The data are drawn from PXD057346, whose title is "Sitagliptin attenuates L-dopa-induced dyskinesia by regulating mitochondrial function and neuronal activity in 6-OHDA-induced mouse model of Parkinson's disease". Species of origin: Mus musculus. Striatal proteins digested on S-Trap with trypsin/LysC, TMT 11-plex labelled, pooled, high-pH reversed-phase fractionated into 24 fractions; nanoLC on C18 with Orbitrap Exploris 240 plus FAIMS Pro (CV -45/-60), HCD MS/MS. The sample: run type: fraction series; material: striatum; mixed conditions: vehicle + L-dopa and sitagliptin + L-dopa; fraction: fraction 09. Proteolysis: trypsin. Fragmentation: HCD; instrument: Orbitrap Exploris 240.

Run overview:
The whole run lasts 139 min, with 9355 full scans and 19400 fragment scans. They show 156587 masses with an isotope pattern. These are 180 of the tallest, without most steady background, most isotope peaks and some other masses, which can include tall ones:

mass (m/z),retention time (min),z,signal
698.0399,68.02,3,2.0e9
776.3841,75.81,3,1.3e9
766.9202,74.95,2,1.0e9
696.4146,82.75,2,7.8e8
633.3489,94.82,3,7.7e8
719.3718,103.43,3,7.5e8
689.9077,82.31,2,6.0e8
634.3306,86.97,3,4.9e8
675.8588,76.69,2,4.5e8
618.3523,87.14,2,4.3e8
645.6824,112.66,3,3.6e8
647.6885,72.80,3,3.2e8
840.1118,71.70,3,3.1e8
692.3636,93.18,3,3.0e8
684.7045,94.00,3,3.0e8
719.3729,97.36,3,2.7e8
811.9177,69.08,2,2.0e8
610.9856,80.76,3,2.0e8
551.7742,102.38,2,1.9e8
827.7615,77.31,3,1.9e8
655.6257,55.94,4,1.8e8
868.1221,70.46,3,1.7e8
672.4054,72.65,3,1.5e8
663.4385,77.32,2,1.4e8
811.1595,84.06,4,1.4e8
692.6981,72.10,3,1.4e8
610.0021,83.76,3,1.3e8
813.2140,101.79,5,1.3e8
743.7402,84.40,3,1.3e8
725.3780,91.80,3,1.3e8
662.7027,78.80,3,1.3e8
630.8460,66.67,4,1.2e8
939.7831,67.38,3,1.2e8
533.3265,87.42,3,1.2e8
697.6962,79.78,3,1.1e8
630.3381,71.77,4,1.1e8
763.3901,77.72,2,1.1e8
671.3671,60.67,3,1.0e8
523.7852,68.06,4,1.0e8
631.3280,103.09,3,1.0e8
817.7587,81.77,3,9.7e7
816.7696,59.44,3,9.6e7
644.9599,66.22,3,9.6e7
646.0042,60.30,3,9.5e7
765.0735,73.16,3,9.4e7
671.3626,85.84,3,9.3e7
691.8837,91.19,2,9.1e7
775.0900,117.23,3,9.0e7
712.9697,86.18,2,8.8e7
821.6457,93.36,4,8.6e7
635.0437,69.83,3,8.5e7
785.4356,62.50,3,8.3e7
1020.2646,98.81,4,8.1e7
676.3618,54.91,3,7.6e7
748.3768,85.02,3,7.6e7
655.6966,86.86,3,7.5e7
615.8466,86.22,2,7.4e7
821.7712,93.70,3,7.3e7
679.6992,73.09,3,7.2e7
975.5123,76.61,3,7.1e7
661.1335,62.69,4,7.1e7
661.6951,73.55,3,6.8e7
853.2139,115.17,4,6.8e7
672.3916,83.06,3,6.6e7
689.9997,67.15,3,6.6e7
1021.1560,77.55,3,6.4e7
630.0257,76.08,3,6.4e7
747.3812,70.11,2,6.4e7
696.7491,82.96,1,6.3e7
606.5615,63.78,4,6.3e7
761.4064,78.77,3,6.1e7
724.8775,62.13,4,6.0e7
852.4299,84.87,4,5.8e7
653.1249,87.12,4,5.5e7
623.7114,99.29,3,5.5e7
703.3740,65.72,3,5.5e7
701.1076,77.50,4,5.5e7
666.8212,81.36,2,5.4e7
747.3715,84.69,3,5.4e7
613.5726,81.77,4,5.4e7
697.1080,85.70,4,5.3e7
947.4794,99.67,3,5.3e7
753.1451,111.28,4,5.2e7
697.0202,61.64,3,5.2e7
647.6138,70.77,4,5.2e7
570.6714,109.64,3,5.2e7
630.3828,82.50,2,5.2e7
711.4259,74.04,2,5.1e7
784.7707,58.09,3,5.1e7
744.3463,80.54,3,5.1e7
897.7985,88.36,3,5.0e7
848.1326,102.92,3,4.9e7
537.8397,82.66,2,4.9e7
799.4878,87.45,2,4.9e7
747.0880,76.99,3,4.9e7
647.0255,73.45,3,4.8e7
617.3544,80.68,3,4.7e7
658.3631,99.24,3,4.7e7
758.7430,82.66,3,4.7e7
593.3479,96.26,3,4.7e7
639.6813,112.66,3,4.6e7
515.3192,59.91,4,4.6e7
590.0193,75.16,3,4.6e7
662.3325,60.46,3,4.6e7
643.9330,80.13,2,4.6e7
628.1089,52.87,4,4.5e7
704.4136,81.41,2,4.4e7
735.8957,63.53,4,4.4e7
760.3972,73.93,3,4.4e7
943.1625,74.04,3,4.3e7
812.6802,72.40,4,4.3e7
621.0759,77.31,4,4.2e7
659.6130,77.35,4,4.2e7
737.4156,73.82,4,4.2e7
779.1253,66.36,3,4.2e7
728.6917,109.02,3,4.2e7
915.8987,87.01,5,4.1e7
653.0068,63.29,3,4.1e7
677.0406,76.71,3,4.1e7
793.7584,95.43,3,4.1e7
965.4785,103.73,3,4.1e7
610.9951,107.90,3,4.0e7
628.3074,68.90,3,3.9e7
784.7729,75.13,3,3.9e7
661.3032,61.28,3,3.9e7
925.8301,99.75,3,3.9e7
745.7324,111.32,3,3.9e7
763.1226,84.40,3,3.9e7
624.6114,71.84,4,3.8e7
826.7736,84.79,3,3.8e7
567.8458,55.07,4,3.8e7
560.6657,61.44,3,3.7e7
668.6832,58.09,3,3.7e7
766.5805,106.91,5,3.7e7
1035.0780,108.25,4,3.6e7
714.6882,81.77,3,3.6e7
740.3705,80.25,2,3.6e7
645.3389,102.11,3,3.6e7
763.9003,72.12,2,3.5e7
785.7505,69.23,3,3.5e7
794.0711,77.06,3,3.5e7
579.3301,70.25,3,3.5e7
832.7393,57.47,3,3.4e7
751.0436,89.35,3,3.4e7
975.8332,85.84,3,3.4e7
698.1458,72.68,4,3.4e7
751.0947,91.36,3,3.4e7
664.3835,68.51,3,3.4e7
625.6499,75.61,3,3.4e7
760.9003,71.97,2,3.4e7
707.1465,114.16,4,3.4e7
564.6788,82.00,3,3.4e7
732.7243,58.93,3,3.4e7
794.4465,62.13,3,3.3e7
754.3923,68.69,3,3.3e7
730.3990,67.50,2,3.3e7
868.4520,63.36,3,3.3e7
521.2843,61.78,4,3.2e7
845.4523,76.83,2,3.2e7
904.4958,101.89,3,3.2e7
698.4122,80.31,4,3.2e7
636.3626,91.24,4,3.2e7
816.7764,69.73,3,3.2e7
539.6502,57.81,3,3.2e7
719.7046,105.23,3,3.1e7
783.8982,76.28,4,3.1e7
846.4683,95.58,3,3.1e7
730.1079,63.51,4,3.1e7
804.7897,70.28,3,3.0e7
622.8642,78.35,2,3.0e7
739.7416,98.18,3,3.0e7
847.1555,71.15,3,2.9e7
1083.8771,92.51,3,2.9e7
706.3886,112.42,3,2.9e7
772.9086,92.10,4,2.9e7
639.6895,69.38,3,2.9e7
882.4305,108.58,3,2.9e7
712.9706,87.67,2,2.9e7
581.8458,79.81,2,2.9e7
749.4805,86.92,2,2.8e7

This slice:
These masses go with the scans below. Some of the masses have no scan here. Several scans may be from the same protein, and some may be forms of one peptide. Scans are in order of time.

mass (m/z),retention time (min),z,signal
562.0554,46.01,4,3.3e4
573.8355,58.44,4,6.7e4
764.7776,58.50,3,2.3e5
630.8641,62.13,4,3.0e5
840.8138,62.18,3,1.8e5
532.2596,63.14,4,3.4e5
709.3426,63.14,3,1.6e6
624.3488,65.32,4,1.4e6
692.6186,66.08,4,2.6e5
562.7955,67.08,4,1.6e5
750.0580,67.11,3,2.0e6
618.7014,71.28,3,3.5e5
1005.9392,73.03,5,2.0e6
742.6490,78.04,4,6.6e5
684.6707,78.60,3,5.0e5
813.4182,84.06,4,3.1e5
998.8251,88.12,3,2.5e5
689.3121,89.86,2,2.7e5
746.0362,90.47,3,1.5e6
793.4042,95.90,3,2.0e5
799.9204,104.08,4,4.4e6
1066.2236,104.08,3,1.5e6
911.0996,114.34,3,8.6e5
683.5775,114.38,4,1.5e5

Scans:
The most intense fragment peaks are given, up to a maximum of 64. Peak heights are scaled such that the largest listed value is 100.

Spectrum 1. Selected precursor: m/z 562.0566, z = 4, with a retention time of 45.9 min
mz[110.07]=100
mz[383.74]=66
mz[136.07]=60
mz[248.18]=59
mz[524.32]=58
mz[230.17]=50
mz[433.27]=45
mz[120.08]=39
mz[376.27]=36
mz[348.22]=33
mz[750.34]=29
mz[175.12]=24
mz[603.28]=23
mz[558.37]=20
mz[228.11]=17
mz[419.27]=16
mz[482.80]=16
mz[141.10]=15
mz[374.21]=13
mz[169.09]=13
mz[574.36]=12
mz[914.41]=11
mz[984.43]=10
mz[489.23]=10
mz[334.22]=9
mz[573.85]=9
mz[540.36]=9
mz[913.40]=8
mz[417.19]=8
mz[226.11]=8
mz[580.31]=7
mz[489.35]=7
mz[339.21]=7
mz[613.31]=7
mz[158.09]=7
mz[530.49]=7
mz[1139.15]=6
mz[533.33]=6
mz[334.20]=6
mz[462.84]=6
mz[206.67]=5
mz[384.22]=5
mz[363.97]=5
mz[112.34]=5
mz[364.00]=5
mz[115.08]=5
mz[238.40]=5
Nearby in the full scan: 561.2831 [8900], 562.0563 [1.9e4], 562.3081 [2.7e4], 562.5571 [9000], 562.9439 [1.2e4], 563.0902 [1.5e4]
Suggested sequence: (tmt)-KVTHAVVTVPAYFNDAQR (prob. 95%); or K(tmt)VTHAVVTVPAYFNDAQR (prob. 5%)
The site of the modification is ambiguous.
Protein: Endoplasmic reticulum chaperone BiP (Hspa5, P20029)
Peaks accounted for, assuming the first: imm H 110.07, imm F 120.08, imm Y 136.07, PA-CO internal 141.10, y1-NH3+ 158.09, PA internal 169.09, y1+ 175.12, intact tag 230.17, b4-H2O++ 339.21, b4++ 348.22, y3+ 374.21, b5++ 383.74, b6++ 433.27, b7++ 482.80, y4+ 489.23, b8-H2O++ 524.32, b8++ 533.33, b3-H2O+ 540.36, b3+ 558.37, b9-H2O++ 573.85, b9-H2O++ M+1 574.36, y5+ 603.28, y6+ 750.34, y7+ 913.40, y8+ 984.43

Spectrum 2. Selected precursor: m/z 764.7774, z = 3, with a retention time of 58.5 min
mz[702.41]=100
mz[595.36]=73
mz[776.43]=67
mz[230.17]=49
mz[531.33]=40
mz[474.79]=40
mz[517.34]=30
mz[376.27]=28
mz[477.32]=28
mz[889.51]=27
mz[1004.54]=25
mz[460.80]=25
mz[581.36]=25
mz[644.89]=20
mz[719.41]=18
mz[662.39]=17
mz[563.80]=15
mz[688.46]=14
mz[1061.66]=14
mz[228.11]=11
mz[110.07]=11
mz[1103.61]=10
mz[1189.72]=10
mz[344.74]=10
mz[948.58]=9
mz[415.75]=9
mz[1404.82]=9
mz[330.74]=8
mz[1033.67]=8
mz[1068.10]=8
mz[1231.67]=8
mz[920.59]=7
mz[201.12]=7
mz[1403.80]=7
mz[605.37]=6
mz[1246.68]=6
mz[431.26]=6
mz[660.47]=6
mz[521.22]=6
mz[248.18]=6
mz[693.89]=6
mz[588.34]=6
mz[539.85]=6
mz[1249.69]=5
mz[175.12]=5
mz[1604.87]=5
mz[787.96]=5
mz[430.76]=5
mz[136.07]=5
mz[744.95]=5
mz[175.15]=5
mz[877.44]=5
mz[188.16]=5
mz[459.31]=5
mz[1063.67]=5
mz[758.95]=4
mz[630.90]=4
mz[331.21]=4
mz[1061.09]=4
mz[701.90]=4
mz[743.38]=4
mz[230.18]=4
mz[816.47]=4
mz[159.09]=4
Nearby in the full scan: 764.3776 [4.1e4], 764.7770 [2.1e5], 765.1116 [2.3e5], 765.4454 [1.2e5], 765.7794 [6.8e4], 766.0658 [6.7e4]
Suggested sequence: (tmt)-TK(tmt)PYIQVDIGGGQTK(tmt) (prob. 99%)
Protein: Endoplasmic reticulum chaperone BiP (Hspa5, P20029)
Peaks accounted for: imm Y 136.07, intact tag 230.17, b1+ 331.21, b2++ 344.74, y1+ 376.27, y2-H2O+ 459.31, b4++ 474.79, y2+ 477.32, b5++ 531.33, y3-NH3+ 588.34, b6++ 595.36, y3+ 605.37, b7++ 644.89, a2+ 660.47, y4+ 662.39, b2+ 688.46, b8-NH3++ 693.89, b8++ 702.41, y5+ 719.41, b9++ 758.95, y6+ 776.43, y7+ 889.51, a4+ 920.59, b4+ 948.58, y8+ 1004.54, a5+ 1033.67, b5+ 1061.66, y9+ 1103.61, b6+ 1189.72, y10+ 1231.67, b8+ 1403.80, b8+ M+1 1404.82, y13+ 1604.87

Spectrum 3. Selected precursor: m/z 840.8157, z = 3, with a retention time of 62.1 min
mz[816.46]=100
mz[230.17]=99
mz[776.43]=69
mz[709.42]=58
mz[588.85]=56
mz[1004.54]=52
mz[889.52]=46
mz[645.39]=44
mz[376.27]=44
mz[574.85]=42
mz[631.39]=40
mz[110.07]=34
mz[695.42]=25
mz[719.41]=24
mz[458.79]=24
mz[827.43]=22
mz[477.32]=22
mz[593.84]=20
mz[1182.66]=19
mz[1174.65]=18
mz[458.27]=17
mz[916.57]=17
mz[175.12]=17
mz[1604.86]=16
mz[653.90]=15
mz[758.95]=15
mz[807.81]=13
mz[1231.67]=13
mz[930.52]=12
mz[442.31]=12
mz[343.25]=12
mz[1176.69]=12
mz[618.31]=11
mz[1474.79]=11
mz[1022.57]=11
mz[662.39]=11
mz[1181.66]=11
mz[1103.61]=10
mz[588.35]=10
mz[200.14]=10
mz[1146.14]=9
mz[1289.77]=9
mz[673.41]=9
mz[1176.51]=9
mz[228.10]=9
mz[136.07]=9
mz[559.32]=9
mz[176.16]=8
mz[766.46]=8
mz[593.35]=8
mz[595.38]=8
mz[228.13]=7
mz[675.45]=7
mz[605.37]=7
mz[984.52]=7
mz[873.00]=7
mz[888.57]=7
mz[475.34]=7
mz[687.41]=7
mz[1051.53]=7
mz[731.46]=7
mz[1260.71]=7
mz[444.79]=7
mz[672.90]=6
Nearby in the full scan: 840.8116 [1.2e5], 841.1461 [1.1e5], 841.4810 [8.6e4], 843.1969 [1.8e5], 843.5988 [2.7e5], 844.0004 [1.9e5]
Compared with scan 2, this peptide measures about 228.11 Da heavier. The peaks in common include scan 2's y4+, y5+, y6+, y7+, y8+, y9+, y10+ and y13+. Shifted by that mass, divided by the ion's charge: that scan's b1+ to 559.32 (b2+ here), b2+ to 916.57 (b3+ here), b2++ to 458.79 (b3++ here), b4+ to 1176.69 (b5+ here), b4++ to 588.85 (b5++ here).
Suggested sequence: (tmt)-K(succ)TK(tmt)PYIQVDIGGGQTK(tmt) (prob. 90%)
Protein: Endoplasmic reticulum chaperone BiP (Hspa5, P20029)
Peaks accounted for: imm Y 136.07, QV-CO internal 200.14, QV internal 228.13, intact tag 230.17, y1+ 376.27, b1+ 458.27, b3++ 458.79, y2+ 477.32, b2+ 559.32, y3-NH3+ 588.35, b5++ 588.85, y3+ 605.37, b6++ 645.39, y4+ 662.39, b7++ 709.42, y5+ 719.41, K(tmt)PYI internal 731.46, b8++ 758.95, y6+ 776.43, b9++ 816.46, b10++ 873.00, a3+ 888.57, y7+ 889.52, b3+ 916.57, y8+ 1004.54, b14++ 1022.57, y9+ 1103.61, b5+ 1176.69, y10+ 1231.67, b6+ 1289.77, y13+ 1604.86

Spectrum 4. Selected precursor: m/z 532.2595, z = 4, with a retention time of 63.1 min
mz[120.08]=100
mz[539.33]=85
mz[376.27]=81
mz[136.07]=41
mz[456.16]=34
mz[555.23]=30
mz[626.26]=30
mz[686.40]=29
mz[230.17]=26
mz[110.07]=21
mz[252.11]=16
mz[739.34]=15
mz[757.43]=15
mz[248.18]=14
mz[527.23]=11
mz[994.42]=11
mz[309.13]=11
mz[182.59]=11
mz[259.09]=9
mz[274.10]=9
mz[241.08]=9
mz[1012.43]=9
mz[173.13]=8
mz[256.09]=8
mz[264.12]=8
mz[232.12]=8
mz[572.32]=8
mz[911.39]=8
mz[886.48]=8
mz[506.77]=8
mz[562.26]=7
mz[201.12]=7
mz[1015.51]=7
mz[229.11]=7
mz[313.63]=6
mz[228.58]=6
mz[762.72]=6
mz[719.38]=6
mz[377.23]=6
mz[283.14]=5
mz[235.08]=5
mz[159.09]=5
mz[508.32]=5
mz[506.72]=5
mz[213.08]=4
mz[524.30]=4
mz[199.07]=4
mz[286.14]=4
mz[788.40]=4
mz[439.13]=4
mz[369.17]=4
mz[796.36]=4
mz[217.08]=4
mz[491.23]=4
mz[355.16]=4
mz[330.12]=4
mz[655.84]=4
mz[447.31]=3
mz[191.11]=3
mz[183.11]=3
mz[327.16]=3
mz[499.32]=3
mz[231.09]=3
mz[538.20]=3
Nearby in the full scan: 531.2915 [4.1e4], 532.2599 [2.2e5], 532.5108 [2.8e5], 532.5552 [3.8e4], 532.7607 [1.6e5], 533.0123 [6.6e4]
Suggested sequence: NHGM(ox)VALGDTVEEAFYK(tmt) (prob. 99%)
Protein: Beta-adducin (Add2, Q9QYB8)
Peaks accounted for: imm H 110.07, imm F 120.08, imm Y 136.07, TV-CO internal 173.13, TV-H2O internal 183.11, DT-H2O internal 199.07, TV internal 201.12, DT internal 217.08, b4++ 228.58, VE internal 229.11, intact tag 230.17, EE-CO internal 231.09, b2-NH3+ 235.08, EE-H2O internal 241.08, b2+ 252.11, GDT-H2O internal 256.09, EE internal 259.09, GDT internal 274.10, LGD internal 286.14, b3+ 309.13, b6++ 313.63, EEA internal 330.12, y1+ 376.27, b4-NH3+ 439.13, b4+ 456.16, b5-CH4SO+ 491.23, b10++ 506.72, a5+ 527.23, b5-NH3+ 538.20, y2+ 539.33, b5+ 555.23, b6-CH4SO+ 562.26, b6+ 626.26, y3+ 686.40, b7+ 739.34, y4+ 757.43, b8+ 796.36, y5+ 886.48, b9+ 911.39, b10-H2O+ 994.42, b10+ 1012.43, y6+ 1015.51

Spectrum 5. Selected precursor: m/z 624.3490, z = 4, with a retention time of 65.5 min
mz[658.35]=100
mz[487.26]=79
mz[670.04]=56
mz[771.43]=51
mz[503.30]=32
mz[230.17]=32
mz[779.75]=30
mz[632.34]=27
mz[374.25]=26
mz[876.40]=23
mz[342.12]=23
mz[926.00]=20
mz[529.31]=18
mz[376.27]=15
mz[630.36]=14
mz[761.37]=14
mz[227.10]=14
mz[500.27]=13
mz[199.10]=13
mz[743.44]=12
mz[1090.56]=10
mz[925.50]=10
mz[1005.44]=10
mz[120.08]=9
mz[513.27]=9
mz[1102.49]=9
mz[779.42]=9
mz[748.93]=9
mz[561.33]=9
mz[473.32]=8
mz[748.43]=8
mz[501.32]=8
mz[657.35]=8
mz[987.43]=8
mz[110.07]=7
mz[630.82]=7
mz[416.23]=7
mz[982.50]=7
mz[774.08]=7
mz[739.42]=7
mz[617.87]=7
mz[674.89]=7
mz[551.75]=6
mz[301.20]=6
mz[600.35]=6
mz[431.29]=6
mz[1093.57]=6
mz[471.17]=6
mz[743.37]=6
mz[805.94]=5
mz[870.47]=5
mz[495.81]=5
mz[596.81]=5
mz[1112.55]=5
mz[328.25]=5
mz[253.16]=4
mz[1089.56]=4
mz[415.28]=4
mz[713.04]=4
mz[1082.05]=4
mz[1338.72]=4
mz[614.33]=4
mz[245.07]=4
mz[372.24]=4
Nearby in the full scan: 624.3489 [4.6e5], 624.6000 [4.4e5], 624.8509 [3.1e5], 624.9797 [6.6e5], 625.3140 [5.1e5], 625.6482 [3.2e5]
Suggested sequence: (tmt)-AADLRQDFNLMEQK(tmt)K(tmt) (prob. 99%)
Protein: Beta-adducin (Add2, Q9QYB8)
Peaks accounted for: imm F 120.08, intact tag 230.17, b1+ 301.20, b2+ 372.24, y1+ 376.27, y3++ 431.29, b3+ 487.26, y4++ 495.81, b7++ 500.27, DLRQ internal 513.27, y5++ 561.33, b4+ 600.35, y6++ 617.87, b9++ 630.82, y12+++ 670.04, y7++ 674.89, b5-NH3+ 739.42, y8++ 748.43, y8++ M+1 748.93, y9++ 805.94, b7-NH3+ 982.50

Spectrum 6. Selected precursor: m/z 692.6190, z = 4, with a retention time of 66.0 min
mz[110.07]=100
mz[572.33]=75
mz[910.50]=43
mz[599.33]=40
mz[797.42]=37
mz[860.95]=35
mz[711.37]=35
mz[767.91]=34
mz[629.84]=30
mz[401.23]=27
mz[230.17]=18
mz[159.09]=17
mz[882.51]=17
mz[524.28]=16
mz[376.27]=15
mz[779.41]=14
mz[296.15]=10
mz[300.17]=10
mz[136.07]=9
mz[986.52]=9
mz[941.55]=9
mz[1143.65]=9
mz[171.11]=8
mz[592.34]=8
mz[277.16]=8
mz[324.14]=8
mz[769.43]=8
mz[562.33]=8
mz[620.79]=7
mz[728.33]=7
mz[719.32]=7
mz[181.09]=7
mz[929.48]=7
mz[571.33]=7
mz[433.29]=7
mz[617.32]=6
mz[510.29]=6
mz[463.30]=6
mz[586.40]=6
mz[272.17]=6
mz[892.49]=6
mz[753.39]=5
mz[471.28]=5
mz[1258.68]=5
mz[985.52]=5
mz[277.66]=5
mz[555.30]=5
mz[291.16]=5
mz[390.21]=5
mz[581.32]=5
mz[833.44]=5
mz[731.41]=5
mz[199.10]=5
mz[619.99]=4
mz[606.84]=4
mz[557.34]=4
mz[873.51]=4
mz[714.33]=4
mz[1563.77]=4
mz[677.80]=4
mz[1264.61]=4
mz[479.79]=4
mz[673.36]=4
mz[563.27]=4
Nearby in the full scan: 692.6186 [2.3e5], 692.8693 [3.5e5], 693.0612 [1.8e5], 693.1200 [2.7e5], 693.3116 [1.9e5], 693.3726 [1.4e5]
Suggested sequence: (tmt)-GNPTPTLHWLYN(deam)GQPLRESK(tmt) (prob. 99%)
Protein: NT-3 growth factor receptor (Ntrk3, Q6VNS1)
Peaks accounted for: imm H 110.07, imm Y 136.07, imm W 159.09, PT-CO internal 171.11, PT-H2O internal 181.09, PT internal 199.10, intact tag 230.17, WL-CO internal 272.17, HW-CO internal 296.15, WL internal 300.17, HW internal 324.14, y1+ 376.27, b2+ 401.23, y2+ 463.30, y6-NH3++ 471.28, y6++ 479.79, PTPTL internal 510.29, b8++ 524.28, a4+ 571.33, y8++ 572.33, b4-H2O+ 581.32, y3+ 592.34, b4+ 599.33, b9++ 617.32, y13+++ 619.99, y9++ 629.84, y10++ 711.37, y4-NH3+ 731.41, y11++ 767.91, a6+ 769.43, b6-H2O+ 779.41, b6+ 797.42, y12++ 860.95, a7+ 882.51, b7-H2O+ 892.49, b7+ 910.50, y13++ 929.48, y6-NH3+ 941.55, y8+ 1143.65, y9+ 1258.68

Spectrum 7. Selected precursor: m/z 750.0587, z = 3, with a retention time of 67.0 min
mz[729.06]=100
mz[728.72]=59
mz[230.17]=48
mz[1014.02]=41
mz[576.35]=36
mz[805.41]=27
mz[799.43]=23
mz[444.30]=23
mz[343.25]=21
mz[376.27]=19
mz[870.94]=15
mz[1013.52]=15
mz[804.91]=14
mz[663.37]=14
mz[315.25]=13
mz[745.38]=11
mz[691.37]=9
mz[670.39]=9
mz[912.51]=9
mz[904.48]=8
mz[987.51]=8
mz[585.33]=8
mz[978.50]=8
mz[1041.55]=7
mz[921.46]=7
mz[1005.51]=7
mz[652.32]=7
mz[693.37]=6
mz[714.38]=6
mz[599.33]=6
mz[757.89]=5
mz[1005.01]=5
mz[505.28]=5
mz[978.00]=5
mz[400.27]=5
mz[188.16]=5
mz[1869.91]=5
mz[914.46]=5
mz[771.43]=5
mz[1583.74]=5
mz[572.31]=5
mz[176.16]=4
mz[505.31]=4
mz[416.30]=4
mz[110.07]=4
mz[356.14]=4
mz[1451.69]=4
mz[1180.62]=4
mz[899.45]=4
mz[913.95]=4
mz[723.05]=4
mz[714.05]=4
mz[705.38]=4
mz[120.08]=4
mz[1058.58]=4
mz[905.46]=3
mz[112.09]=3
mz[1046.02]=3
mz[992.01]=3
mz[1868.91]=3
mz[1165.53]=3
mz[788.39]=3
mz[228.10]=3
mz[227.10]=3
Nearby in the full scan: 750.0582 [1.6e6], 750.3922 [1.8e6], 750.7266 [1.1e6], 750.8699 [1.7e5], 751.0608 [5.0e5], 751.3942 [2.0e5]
Suggested sequence: (tmt)-LTPEEIERM(ox)VNDAEK(tmt) (prob. 99%)
Protein: Endoplasmic reticulum chaperone BiP (Hspa5, P20029)
Peaks accounted for: imm R-NH3 112.09, intact tag 230.17, a1+ 315.25, b1+ 343.25, PEE internal 356.14, y1+ 376.27, a2+ 416.30, b2+ 444.30, y2+ 505.31, y3+ 576.35, b8++ 599.33, b4+ 670.39, y4+ 691.37, p-CH4SO+++ 728.72, p-CH4SO+++ M+1 729.06, a5+ 771.43, y5-NH3+ 788.39, b5+ 799.43, y5+ 805.41, y6+ 904.48, b6+ 912.51, y7-CH4SO+ 987.51, b7+ 1041.55, b8-NH3+ 1180.62

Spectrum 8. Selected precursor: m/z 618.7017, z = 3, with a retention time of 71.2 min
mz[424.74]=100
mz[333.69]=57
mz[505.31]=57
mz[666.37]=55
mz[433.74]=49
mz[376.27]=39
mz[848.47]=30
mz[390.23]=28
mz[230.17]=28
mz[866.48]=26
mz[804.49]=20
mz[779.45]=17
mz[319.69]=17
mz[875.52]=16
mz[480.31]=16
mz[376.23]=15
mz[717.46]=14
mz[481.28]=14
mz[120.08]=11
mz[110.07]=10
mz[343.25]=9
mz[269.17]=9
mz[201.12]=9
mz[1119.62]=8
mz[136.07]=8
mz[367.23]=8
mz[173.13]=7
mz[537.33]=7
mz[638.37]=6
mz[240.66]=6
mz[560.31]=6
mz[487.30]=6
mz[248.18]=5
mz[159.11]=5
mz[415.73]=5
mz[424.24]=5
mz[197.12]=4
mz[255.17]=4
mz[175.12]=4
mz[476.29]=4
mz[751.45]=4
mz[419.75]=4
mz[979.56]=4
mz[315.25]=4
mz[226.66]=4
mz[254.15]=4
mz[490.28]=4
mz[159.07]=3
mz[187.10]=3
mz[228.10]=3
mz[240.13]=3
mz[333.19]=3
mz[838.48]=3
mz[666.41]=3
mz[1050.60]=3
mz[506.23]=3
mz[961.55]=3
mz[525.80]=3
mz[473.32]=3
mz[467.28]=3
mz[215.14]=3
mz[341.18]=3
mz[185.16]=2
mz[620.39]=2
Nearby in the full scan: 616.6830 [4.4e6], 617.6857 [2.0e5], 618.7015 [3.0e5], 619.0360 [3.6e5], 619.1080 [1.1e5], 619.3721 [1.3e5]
Suggested sequence: (tmt)-IHGEISIASVIEK(tmt) (prob. 99%)
Protein: Threonine--tRNA ligase 2, cytoplasmic (Tars3, Q8BLY2)
Peaks accounted for: imm H 110.07, AS internal 159.07, SV-CO internal 159.11, IS-CO internal 173.13, SV internal 187.10, IS internal 201.12, intact tag 230.17, b2++ 240.66, b3++ 269.17, a1+ 315.25, b4++ 333.69, b1+ 343.25, y1+ 376.27, b5++ 390.23, b6-H2O++ 424.74, b6++ 433.74, b2+ 480.31, b7-H2O++ 481.28, y2-H2O+ 487.30, b7++ 490.28, y2+ 505.31, b8++ 525.80, b3+ 537.33, b9-H2O++ 560.31, a4+ 638.37, b4+ 666.37, y4+ 717.46, a5+ 751.45, b5+ 779.45, y5+ 804.49, a6+ 838.48, b6-H2O+ 848.47, b6+ 866.48, y6+ 875.52, b7-H2O+ 961.55, b7+ 979.56, b8+ 1050.60, b9-H2O+ 1119.62

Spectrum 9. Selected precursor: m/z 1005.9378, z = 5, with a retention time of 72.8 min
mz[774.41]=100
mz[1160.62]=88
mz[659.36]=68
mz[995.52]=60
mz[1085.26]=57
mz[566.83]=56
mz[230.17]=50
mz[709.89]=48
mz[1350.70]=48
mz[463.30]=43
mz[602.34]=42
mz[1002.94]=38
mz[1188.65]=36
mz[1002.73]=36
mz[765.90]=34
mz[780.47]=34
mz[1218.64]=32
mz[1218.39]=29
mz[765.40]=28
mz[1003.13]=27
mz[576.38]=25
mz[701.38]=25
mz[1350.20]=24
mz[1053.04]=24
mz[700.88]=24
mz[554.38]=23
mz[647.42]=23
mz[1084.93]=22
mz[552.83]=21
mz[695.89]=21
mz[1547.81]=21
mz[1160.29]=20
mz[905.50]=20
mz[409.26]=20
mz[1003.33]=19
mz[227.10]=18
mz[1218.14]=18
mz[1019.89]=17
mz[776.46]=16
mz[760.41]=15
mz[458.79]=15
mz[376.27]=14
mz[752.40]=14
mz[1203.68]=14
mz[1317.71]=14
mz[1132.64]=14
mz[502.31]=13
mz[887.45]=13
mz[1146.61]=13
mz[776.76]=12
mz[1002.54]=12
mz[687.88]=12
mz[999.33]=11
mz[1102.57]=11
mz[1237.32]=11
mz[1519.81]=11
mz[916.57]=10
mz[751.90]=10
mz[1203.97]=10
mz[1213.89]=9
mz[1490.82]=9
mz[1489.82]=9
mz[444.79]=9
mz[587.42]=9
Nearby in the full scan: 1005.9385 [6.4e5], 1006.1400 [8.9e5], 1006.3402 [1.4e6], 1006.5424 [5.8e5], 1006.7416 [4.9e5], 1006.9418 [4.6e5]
Suggested sequence: (tmt)-K(tmt)TEVSEANTEPEPVK(tmt)PEGLVVN(deam)GK(tmt)EEEPSVEEALSK(tmt) (prob. 95%)
Protein: Beta-adducin (Add2, Q9QYB8)
Peaks accounted for: EP internal 227.10, intact tag 230.17, y1+ 376.27, b3++ 409.26, b4++ 458.79, y2+ 463.30, b5++ 502.31, PVK(tmt) internal 554.38, b6++ 566.83, y3+ 576.38, b1+ 587.42, b7++ 602.34, y4+ 647.42, b8++ 659.36, b9-H2O++ 700.88, b9-H2O++ M+1 701.38, b9++ 709.89, b10-H2O++ 765.40, b10-NH3++ 765.90, b10++ 774.41, y5+ 776.46, PEPVK(tmt) internal 780.47, b12++ 887.45, y6+ 905.50, b4+ 916.57, y14++ 995.52, p-NH3^5 1002.54, p-NH3^5 M+1 1002.73, p-NH3^5 M+2 1002.94, p-NH3^5 M+3 1003.13, y15++ 1053.04, y24+++ 1084.93, y24+++ M+1 1085.26, y16++ 1102.57, b6+ 1132.64, y26+++ 1160.29, y9+ 1188.65, b7+ 1203.68, y21++ 1350.20, y21++ M+1 1350.70, y22-H2O++ 1519.81, b10+ 1547.81

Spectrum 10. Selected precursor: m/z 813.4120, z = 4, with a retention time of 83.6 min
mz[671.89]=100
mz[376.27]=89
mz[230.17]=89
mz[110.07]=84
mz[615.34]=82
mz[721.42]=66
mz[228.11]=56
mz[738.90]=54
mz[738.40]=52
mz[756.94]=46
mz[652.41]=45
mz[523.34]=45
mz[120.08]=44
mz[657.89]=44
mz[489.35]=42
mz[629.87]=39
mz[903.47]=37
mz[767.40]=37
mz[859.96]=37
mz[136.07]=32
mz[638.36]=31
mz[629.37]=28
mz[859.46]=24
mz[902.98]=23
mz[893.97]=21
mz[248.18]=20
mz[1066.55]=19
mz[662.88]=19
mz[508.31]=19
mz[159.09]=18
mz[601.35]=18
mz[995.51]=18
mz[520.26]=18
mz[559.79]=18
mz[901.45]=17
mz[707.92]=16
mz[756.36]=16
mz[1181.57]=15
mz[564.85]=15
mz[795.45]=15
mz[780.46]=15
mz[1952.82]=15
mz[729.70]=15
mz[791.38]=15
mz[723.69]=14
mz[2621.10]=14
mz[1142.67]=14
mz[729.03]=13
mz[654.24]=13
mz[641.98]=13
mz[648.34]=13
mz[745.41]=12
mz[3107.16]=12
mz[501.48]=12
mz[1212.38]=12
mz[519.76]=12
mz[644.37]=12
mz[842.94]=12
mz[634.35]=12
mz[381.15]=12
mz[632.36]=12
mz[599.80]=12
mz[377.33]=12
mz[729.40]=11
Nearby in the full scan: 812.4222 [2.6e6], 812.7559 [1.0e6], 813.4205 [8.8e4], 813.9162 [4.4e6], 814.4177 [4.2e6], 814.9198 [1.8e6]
Suggested sequence: (tmt)-AVEEK(tmt)IEW(diox)LESHQDADIEDFK(tmt) (prob. 90%)
Protein: Endoplasmic reticulum chaperone BiP (Hspa5, P20029)
Peaks accounted for: imm H 110.07, imm F 120.08, imm W 159.09, intact tag 230.17, y1+ 376.27, HQD internal 381.15, b5++ 508.31, y2+ 523.34, b6++ 564.85, b7++ 629.37, b7++ M+1 629.87, y3+ 638.36, b14+++ 729.03, b8-H2O++ 729.40, b8++ 738.40, b8++ M+1 738.90, y4+ 767.40, b10++ 859.46, b10++ M+1 859.96, b11-H2O++ 893.97, b11++ 902.98, b11++ M+1 903.47, y6+ 995.51, y7+ 1066.55, y8+ 1181.57

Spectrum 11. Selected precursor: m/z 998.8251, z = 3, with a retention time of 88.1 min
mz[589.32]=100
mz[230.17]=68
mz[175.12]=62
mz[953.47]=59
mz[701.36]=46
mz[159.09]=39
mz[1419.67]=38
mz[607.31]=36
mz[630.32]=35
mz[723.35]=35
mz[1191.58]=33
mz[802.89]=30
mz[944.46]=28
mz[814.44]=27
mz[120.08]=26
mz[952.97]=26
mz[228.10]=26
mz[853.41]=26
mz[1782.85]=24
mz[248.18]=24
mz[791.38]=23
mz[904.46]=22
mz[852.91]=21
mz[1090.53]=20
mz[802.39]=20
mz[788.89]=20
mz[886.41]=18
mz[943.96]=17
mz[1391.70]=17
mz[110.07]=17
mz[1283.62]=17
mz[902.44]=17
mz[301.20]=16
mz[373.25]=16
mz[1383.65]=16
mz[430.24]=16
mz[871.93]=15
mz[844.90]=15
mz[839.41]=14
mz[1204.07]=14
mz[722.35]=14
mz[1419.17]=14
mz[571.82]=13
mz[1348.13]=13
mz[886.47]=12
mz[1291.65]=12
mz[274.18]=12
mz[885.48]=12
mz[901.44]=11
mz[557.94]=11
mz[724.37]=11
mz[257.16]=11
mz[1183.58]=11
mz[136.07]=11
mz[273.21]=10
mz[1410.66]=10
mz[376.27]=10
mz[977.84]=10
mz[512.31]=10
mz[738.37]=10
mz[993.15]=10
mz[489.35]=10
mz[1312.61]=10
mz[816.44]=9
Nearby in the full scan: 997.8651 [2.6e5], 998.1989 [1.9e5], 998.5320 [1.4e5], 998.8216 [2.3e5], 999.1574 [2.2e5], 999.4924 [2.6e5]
Suggested sequence: (tmt)-AEAEALARGDNFETVTWLSDSEVVR (prob. 99%)
Protein: Acyl-coenzyme A thioesterase MBLAC2 (Mblac2, Q8BL86)
Peaks accounted for: imm F 120.08, imm W 159.09, y1+ 175.12, intact tag 230.17, y2-NH3+ 257.16, a1+ 273.21, y2+ 274.18, b1+ 301.20, y3+ 373.25, b2+ 430.24, y5+ 589.32, b10++ 607.31, b4+ 630.32, b5+ 701.36, y7+ 791.38, b13++ 802.39, b13++ M+1 802.89, b6+ 814.44, b14++ 852.91, b14++ M+1 853.41, b7+ 885.48, b15++ 902.44, y8+ 904.46, b16-H2O++ 943.96, b16-NH3++ 944.46, b16++ 952.97, p-NH3+++ 993.15, y9+ 1090.53, y10+ 1191.58, y12+ 1391.70, b24++ 1410.66

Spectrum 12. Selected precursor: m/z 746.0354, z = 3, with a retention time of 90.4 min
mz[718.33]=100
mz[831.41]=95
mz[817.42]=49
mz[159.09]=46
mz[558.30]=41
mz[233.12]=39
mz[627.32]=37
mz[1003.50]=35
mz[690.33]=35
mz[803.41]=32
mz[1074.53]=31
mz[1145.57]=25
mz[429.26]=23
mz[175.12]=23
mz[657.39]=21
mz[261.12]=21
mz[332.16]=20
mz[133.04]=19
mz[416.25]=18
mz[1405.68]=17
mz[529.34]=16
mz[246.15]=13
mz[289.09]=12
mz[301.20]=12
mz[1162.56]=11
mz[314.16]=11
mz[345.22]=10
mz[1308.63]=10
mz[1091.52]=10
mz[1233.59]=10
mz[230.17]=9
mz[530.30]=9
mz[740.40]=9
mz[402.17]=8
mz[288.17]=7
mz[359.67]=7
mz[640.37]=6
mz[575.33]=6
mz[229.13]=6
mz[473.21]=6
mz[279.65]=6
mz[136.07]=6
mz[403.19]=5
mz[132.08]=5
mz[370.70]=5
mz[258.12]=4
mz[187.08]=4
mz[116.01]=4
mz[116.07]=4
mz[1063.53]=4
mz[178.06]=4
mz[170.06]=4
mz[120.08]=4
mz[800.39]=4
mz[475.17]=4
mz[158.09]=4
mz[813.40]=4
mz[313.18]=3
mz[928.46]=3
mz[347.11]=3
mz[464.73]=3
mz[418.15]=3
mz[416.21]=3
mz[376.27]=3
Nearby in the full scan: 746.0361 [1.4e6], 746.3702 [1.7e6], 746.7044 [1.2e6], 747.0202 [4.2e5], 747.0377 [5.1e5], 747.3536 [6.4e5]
Suggested sequence: (tmt)-AQEC(cam)LPYAAWC(cam)QLAVAR (prob. 99%)
Protein: 40-kDa huntingtin-associated protein (F8a1, Q00558)
Peaks accounted for: imm C(cam) 133.04, imm Y 136.07, y1-NH3+ 158.09, imm W 159.09, y1+ 175.12, y2-NH3+ 229.13, intact tag 230.17, PY-CO internal 233.12, y2+ 246.15, AW internal 258.12, PY internal 261.12, C(cam)Q internal 289.09, b1+ 301.20, QLA internal 313.18, PYA internal 332.16, y3+ 345.22, WC(cam) internal 347.11, C(cam)QL internal 402.17, PYAA internal 403.19, y4+ 416.25, AWC(cam) internal 418.15, b2+ 429.26, C(cam)QLA internal 473.21, WC(cam)Q internal 475.17, y5+ 529.34, a3+ 530.30, b3+ 558.30, y6-NH3+ 640.37, y6+ 657.39, a4+ 690.33, b4+ 718.33, y7-NH3+ 800.39, a5+ 803.41, b5-H2O+ 813.40, y7+ 817.42, b5+ 831.41, b6+ 928.46, y8+ 1003.50, a7+ 1063.53, y9+ 1074.53, b7+ 1091.52, y10+ 1145.57, b8+ 1162.56, b9+ 1233.59, y11+ 1308.63, y12+ 1405.68

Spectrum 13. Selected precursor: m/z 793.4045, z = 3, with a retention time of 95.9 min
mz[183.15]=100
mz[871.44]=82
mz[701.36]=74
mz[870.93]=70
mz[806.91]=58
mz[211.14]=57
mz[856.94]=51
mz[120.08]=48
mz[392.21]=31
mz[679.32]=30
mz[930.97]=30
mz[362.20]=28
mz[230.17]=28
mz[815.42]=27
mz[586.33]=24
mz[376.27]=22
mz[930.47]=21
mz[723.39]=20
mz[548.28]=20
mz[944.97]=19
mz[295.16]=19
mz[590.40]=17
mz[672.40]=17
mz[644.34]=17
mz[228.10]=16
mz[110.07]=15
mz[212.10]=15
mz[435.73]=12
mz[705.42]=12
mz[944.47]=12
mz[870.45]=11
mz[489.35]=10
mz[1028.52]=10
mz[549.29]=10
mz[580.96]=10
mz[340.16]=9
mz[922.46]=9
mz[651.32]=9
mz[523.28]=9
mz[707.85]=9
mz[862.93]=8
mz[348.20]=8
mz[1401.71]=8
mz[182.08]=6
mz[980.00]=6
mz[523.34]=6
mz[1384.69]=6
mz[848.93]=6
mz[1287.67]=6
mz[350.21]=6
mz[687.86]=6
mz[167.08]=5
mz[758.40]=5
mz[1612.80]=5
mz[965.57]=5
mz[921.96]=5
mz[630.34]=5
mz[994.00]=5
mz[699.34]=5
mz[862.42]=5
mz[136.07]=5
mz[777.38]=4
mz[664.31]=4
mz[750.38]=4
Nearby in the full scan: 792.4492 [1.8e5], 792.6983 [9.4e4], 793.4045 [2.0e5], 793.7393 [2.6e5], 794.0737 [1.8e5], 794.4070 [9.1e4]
Suggested sequence: (tmt)-SSSGMPIRIENPNQFVPLY (prob. 99%)
Protein: Beta-adducin (Add2, Q9QYB8)
Peaks accounted for: imm F 120.08, imm Y 136.07, y1+ 182.08, intact tag 230.17, y2+ 295.16, PNQ internal 340.16, y3+ 392.21, b8++ 523.28, b4+ 548.28, b10++ 644.34, a5+ 651.32, b5+ 679.32, b11++ 701.36, b13++ 806.91, b14-NH3++ 862.42, b14-NH3++ M+1 862.93, b14++ 870.93, b7-H2O+ 871.44, b15++ 944.47, b15++ M+1 944.97, b16++ 994.00, b8-NH3+ 1028.52, b10+ 1287.67, b11-NH3+ 1384.69, b11+ 1401.71, b13+ 1612.80

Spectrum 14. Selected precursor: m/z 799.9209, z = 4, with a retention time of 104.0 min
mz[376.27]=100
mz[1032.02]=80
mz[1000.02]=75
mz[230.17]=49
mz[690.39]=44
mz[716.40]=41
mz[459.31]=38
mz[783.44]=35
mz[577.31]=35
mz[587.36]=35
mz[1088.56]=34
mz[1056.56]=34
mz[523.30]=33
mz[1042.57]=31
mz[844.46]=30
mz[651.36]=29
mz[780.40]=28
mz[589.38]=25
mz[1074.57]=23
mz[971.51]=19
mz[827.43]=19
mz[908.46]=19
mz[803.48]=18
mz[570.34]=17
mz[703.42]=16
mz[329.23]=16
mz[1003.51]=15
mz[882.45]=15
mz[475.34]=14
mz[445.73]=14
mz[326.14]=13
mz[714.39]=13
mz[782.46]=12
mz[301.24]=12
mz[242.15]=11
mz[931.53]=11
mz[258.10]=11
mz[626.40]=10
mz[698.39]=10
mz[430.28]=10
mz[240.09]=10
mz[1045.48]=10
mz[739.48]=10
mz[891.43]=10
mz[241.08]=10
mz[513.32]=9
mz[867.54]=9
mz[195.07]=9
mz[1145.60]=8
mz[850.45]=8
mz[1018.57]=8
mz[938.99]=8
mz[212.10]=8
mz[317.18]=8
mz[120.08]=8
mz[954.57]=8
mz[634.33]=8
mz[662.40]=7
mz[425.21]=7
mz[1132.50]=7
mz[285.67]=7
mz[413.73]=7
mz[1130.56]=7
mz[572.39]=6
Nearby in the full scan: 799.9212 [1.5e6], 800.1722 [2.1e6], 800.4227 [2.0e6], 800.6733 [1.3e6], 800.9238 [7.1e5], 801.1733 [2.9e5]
Suggested sequence: (tmt)-VTM(ox)ILQSPSFREELEGLIQEQM(ox)K(tmt) (prob. 99%)
Protein: Beta-adducin (Add2, Q9QYB8)
Peaks accounted for: imm F 120.08, intact tag 230.17, QE-H2O internal 240.09, LQ internal 242.15, QE internal 258.10, a1+ 301.24, b1+ 329.23, y1+ 376.27, b2+ 430.28, y5-H2O++ 445.73, y2-CH4SO+ 459.31, b3-CH4SO+ 513.32, y2+ 523.30, b3+ 577.31, y3-CH4SO+ 587.36, b4-CH4SO+ 626.40, y3-NH3+ 634.33, y3+ 651.36, a4+ 662.40, b4+ 690.39, y4-CH4SO+ 716.40, b5-CH4SO+ 739.48, y4+ 780.40, b5+ 803.48, y5-CH4SO+ 844.46, b6-CH4SO+ 867.54, b13++ 882.45, y5-NH3+ 891.43, y5+ 908.46, b6+ 931.53, b14++ 938.99, b7-CH4SO+ 954.57, b15++ 1003.51, b7+ 1018.57, b16++ 1032.02, b17++ 1088.56

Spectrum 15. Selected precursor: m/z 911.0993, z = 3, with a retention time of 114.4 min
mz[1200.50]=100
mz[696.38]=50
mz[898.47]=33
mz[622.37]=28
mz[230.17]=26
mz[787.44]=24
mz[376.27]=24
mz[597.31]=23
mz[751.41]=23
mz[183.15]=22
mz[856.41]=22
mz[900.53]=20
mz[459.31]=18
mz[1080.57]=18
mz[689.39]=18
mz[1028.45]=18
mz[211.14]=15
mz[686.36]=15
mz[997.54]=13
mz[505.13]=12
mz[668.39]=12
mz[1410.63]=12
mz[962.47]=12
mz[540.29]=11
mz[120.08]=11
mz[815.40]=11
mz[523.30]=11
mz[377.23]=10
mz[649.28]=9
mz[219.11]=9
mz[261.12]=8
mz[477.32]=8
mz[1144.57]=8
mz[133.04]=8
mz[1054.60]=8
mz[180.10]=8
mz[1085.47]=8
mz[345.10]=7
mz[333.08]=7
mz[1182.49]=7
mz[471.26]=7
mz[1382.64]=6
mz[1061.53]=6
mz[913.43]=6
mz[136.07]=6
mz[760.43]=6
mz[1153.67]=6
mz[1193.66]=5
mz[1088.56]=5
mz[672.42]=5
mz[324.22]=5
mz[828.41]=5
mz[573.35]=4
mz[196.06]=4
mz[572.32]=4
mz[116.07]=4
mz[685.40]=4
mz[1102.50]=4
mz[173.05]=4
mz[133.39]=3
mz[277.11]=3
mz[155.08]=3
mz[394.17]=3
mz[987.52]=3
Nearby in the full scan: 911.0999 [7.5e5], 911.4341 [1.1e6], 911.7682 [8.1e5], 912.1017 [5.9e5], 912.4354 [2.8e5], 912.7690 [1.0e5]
Suggested sequence: (tmt)-FYGVC(cam)GDGDPLIM(ox)VFEYM(ox)K(tmt) (prob. 99%)
Protein: NT-3 growth factor receptor (Ntrk3, Q6VNS1)
Peaks accounted for: imm F 120.08, imm C(cam) 133.04, imm Y 136.07, GD internal 173.05, PL-CO internal 183.15, PL internal 211.14, intact tag 230.17, IM(ox) internal 261.12, FE internal 277.11, PLI internal 324.22, C(cam)GD internal 333.08, GDGD internal 345.10, y1+ 376.27, b1+ 377.23, M(ox)VF internal 394.17, y2-CH4SO+ 459.31, PLIM(ox) internal 471.26, y2+ 523.30, b2+ 540.29, b3+ 597.31, y3-CH4SO+ 622.37, a4+ 668.39, y3+ 686.36, b4+ 696.38, y4-CH4SO+ 751.41, y4+ 815.40, a5+ 828.41, b5+ 856.41, y5-CH4SO+ 898.47, b6+ 913.43, y5+ 962.47, y6-CH4SO+ 997.54, b7+ 1028.45, y6+ 1061.53, b8+ 1085.47, y7-CH4SO+ 1144.57, b9-H2O+ 1182.49, b9+ 1200.50, a11+ 1382.64, b11+ 1410.63

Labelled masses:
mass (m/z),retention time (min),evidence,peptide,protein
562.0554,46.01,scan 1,(tmt)-KVTHAVVTVPAYFNDAQR (site uncertain),Hspa5
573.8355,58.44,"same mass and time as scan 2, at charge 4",(tmt)-TK(tmt)PYIQVDIGGGQTK(tmt),Hspa5
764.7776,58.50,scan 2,(tmt)-TK(tmt)PYIQVDIGGGQTK(tmt),Hspa5
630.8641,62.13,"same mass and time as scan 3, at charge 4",(tmt)-K(succ)TK(tmt)PYIQVDIGGGQTK(tmt),Hspa5
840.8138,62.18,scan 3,(tmt)-K(succ)TK(tmt)PYIQVDIGGGQTK(tmt),Hspa5
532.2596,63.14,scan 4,NHGM(ox)VALGDTVEEAFYK(tmt),Add2
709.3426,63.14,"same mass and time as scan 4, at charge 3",NHGM(ox)VALGDTVEEAFYK(tmt),Add2
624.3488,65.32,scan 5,(tmt)-AADLRQDFNLMEQK(tmt)K(tmt),Add2
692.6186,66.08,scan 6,(tmt)-GNPTPTLHWLYN(deam)GQPLRESK(tmt),Ntrk3
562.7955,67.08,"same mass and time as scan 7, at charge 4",(tmt)-LTPEEIERM(ox)VNDAEK(tmt),Hspa5
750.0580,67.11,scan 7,(tmt)-LTPEEIERM(ox)VNDAEK(tmt),Hspa5
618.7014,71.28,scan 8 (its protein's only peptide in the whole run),(tmt)-IHGEISIASVIEK(tmt),Tars3 (rests on one peptide)
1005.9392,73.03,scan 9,(tmt)-K(tmt)TEVSEANTEPEPVK(tmt)PEGLVVN(deam)GK(tmt)EEEPSVEEALSK(tmt),Add2
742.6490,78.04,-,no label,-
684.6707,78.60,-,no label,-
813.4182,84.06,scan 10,(tmt)-AVEEK(tmt)IEW(diox)LESHQDADIEDFK(tmt),Hspa5
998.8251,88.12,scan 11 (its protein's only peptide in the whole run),(tmt)-AEAEALARGDNFETVTWLSDSEVVR,Mblac2 (rests on one peptide)
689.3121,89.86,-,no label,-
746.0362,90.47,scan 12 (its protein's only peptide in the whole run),(tmt)-AQEC(cam)LPYAAWC(cam)QLAVAR,F8a1 (rests on one peptide)
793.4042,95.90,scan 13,(tmt)-SSSGMPIRIENPNQFVPLY,Add2
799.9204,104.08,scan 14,(tmt)-VTM(ox)ILQSPSFREELEGLIQEQM(ox)K(tmt),Add2
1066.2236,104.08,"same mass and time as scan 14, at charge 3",(tmt)-VTM(ox)ILQSPSFREELEGLIQEQM(ox)K(tmt),Add2
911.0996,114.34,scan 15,(tmt)-FYGVC(cam)GDGDPLIM(ox)VFEYM(ox)K(tmt),Ntrk3
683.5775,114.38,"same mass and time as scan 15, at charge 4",(tmt)-FYGVC(cam)GDGDPLIM(ox)VFEYM(ox)K(tmt),Ntrk3

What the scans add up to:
- Scans 1, 2, 3, 7 and 10: 5 peptides of Endoplasmic reticulum chaperone BiP (Hspa5, P20029). These scans cover residues 124-139, 165-182, 534-548 and 598-618 of its 655 residues.
- Scans 4, 5, 9, 13 and 14: 5 peptides of Beta-adducin (Add2, Q9QYB8). These scans cover residues 38-52, 54-76, 289-305, 471-489 and 628-663 of its 725 residues.
- Scans 6 and 15: 2 peptides of NT-3 growth factor receptor (Ntrk3, Q6VNS1). These scans cover residues 327-346 and 603-621 of its 825 residues.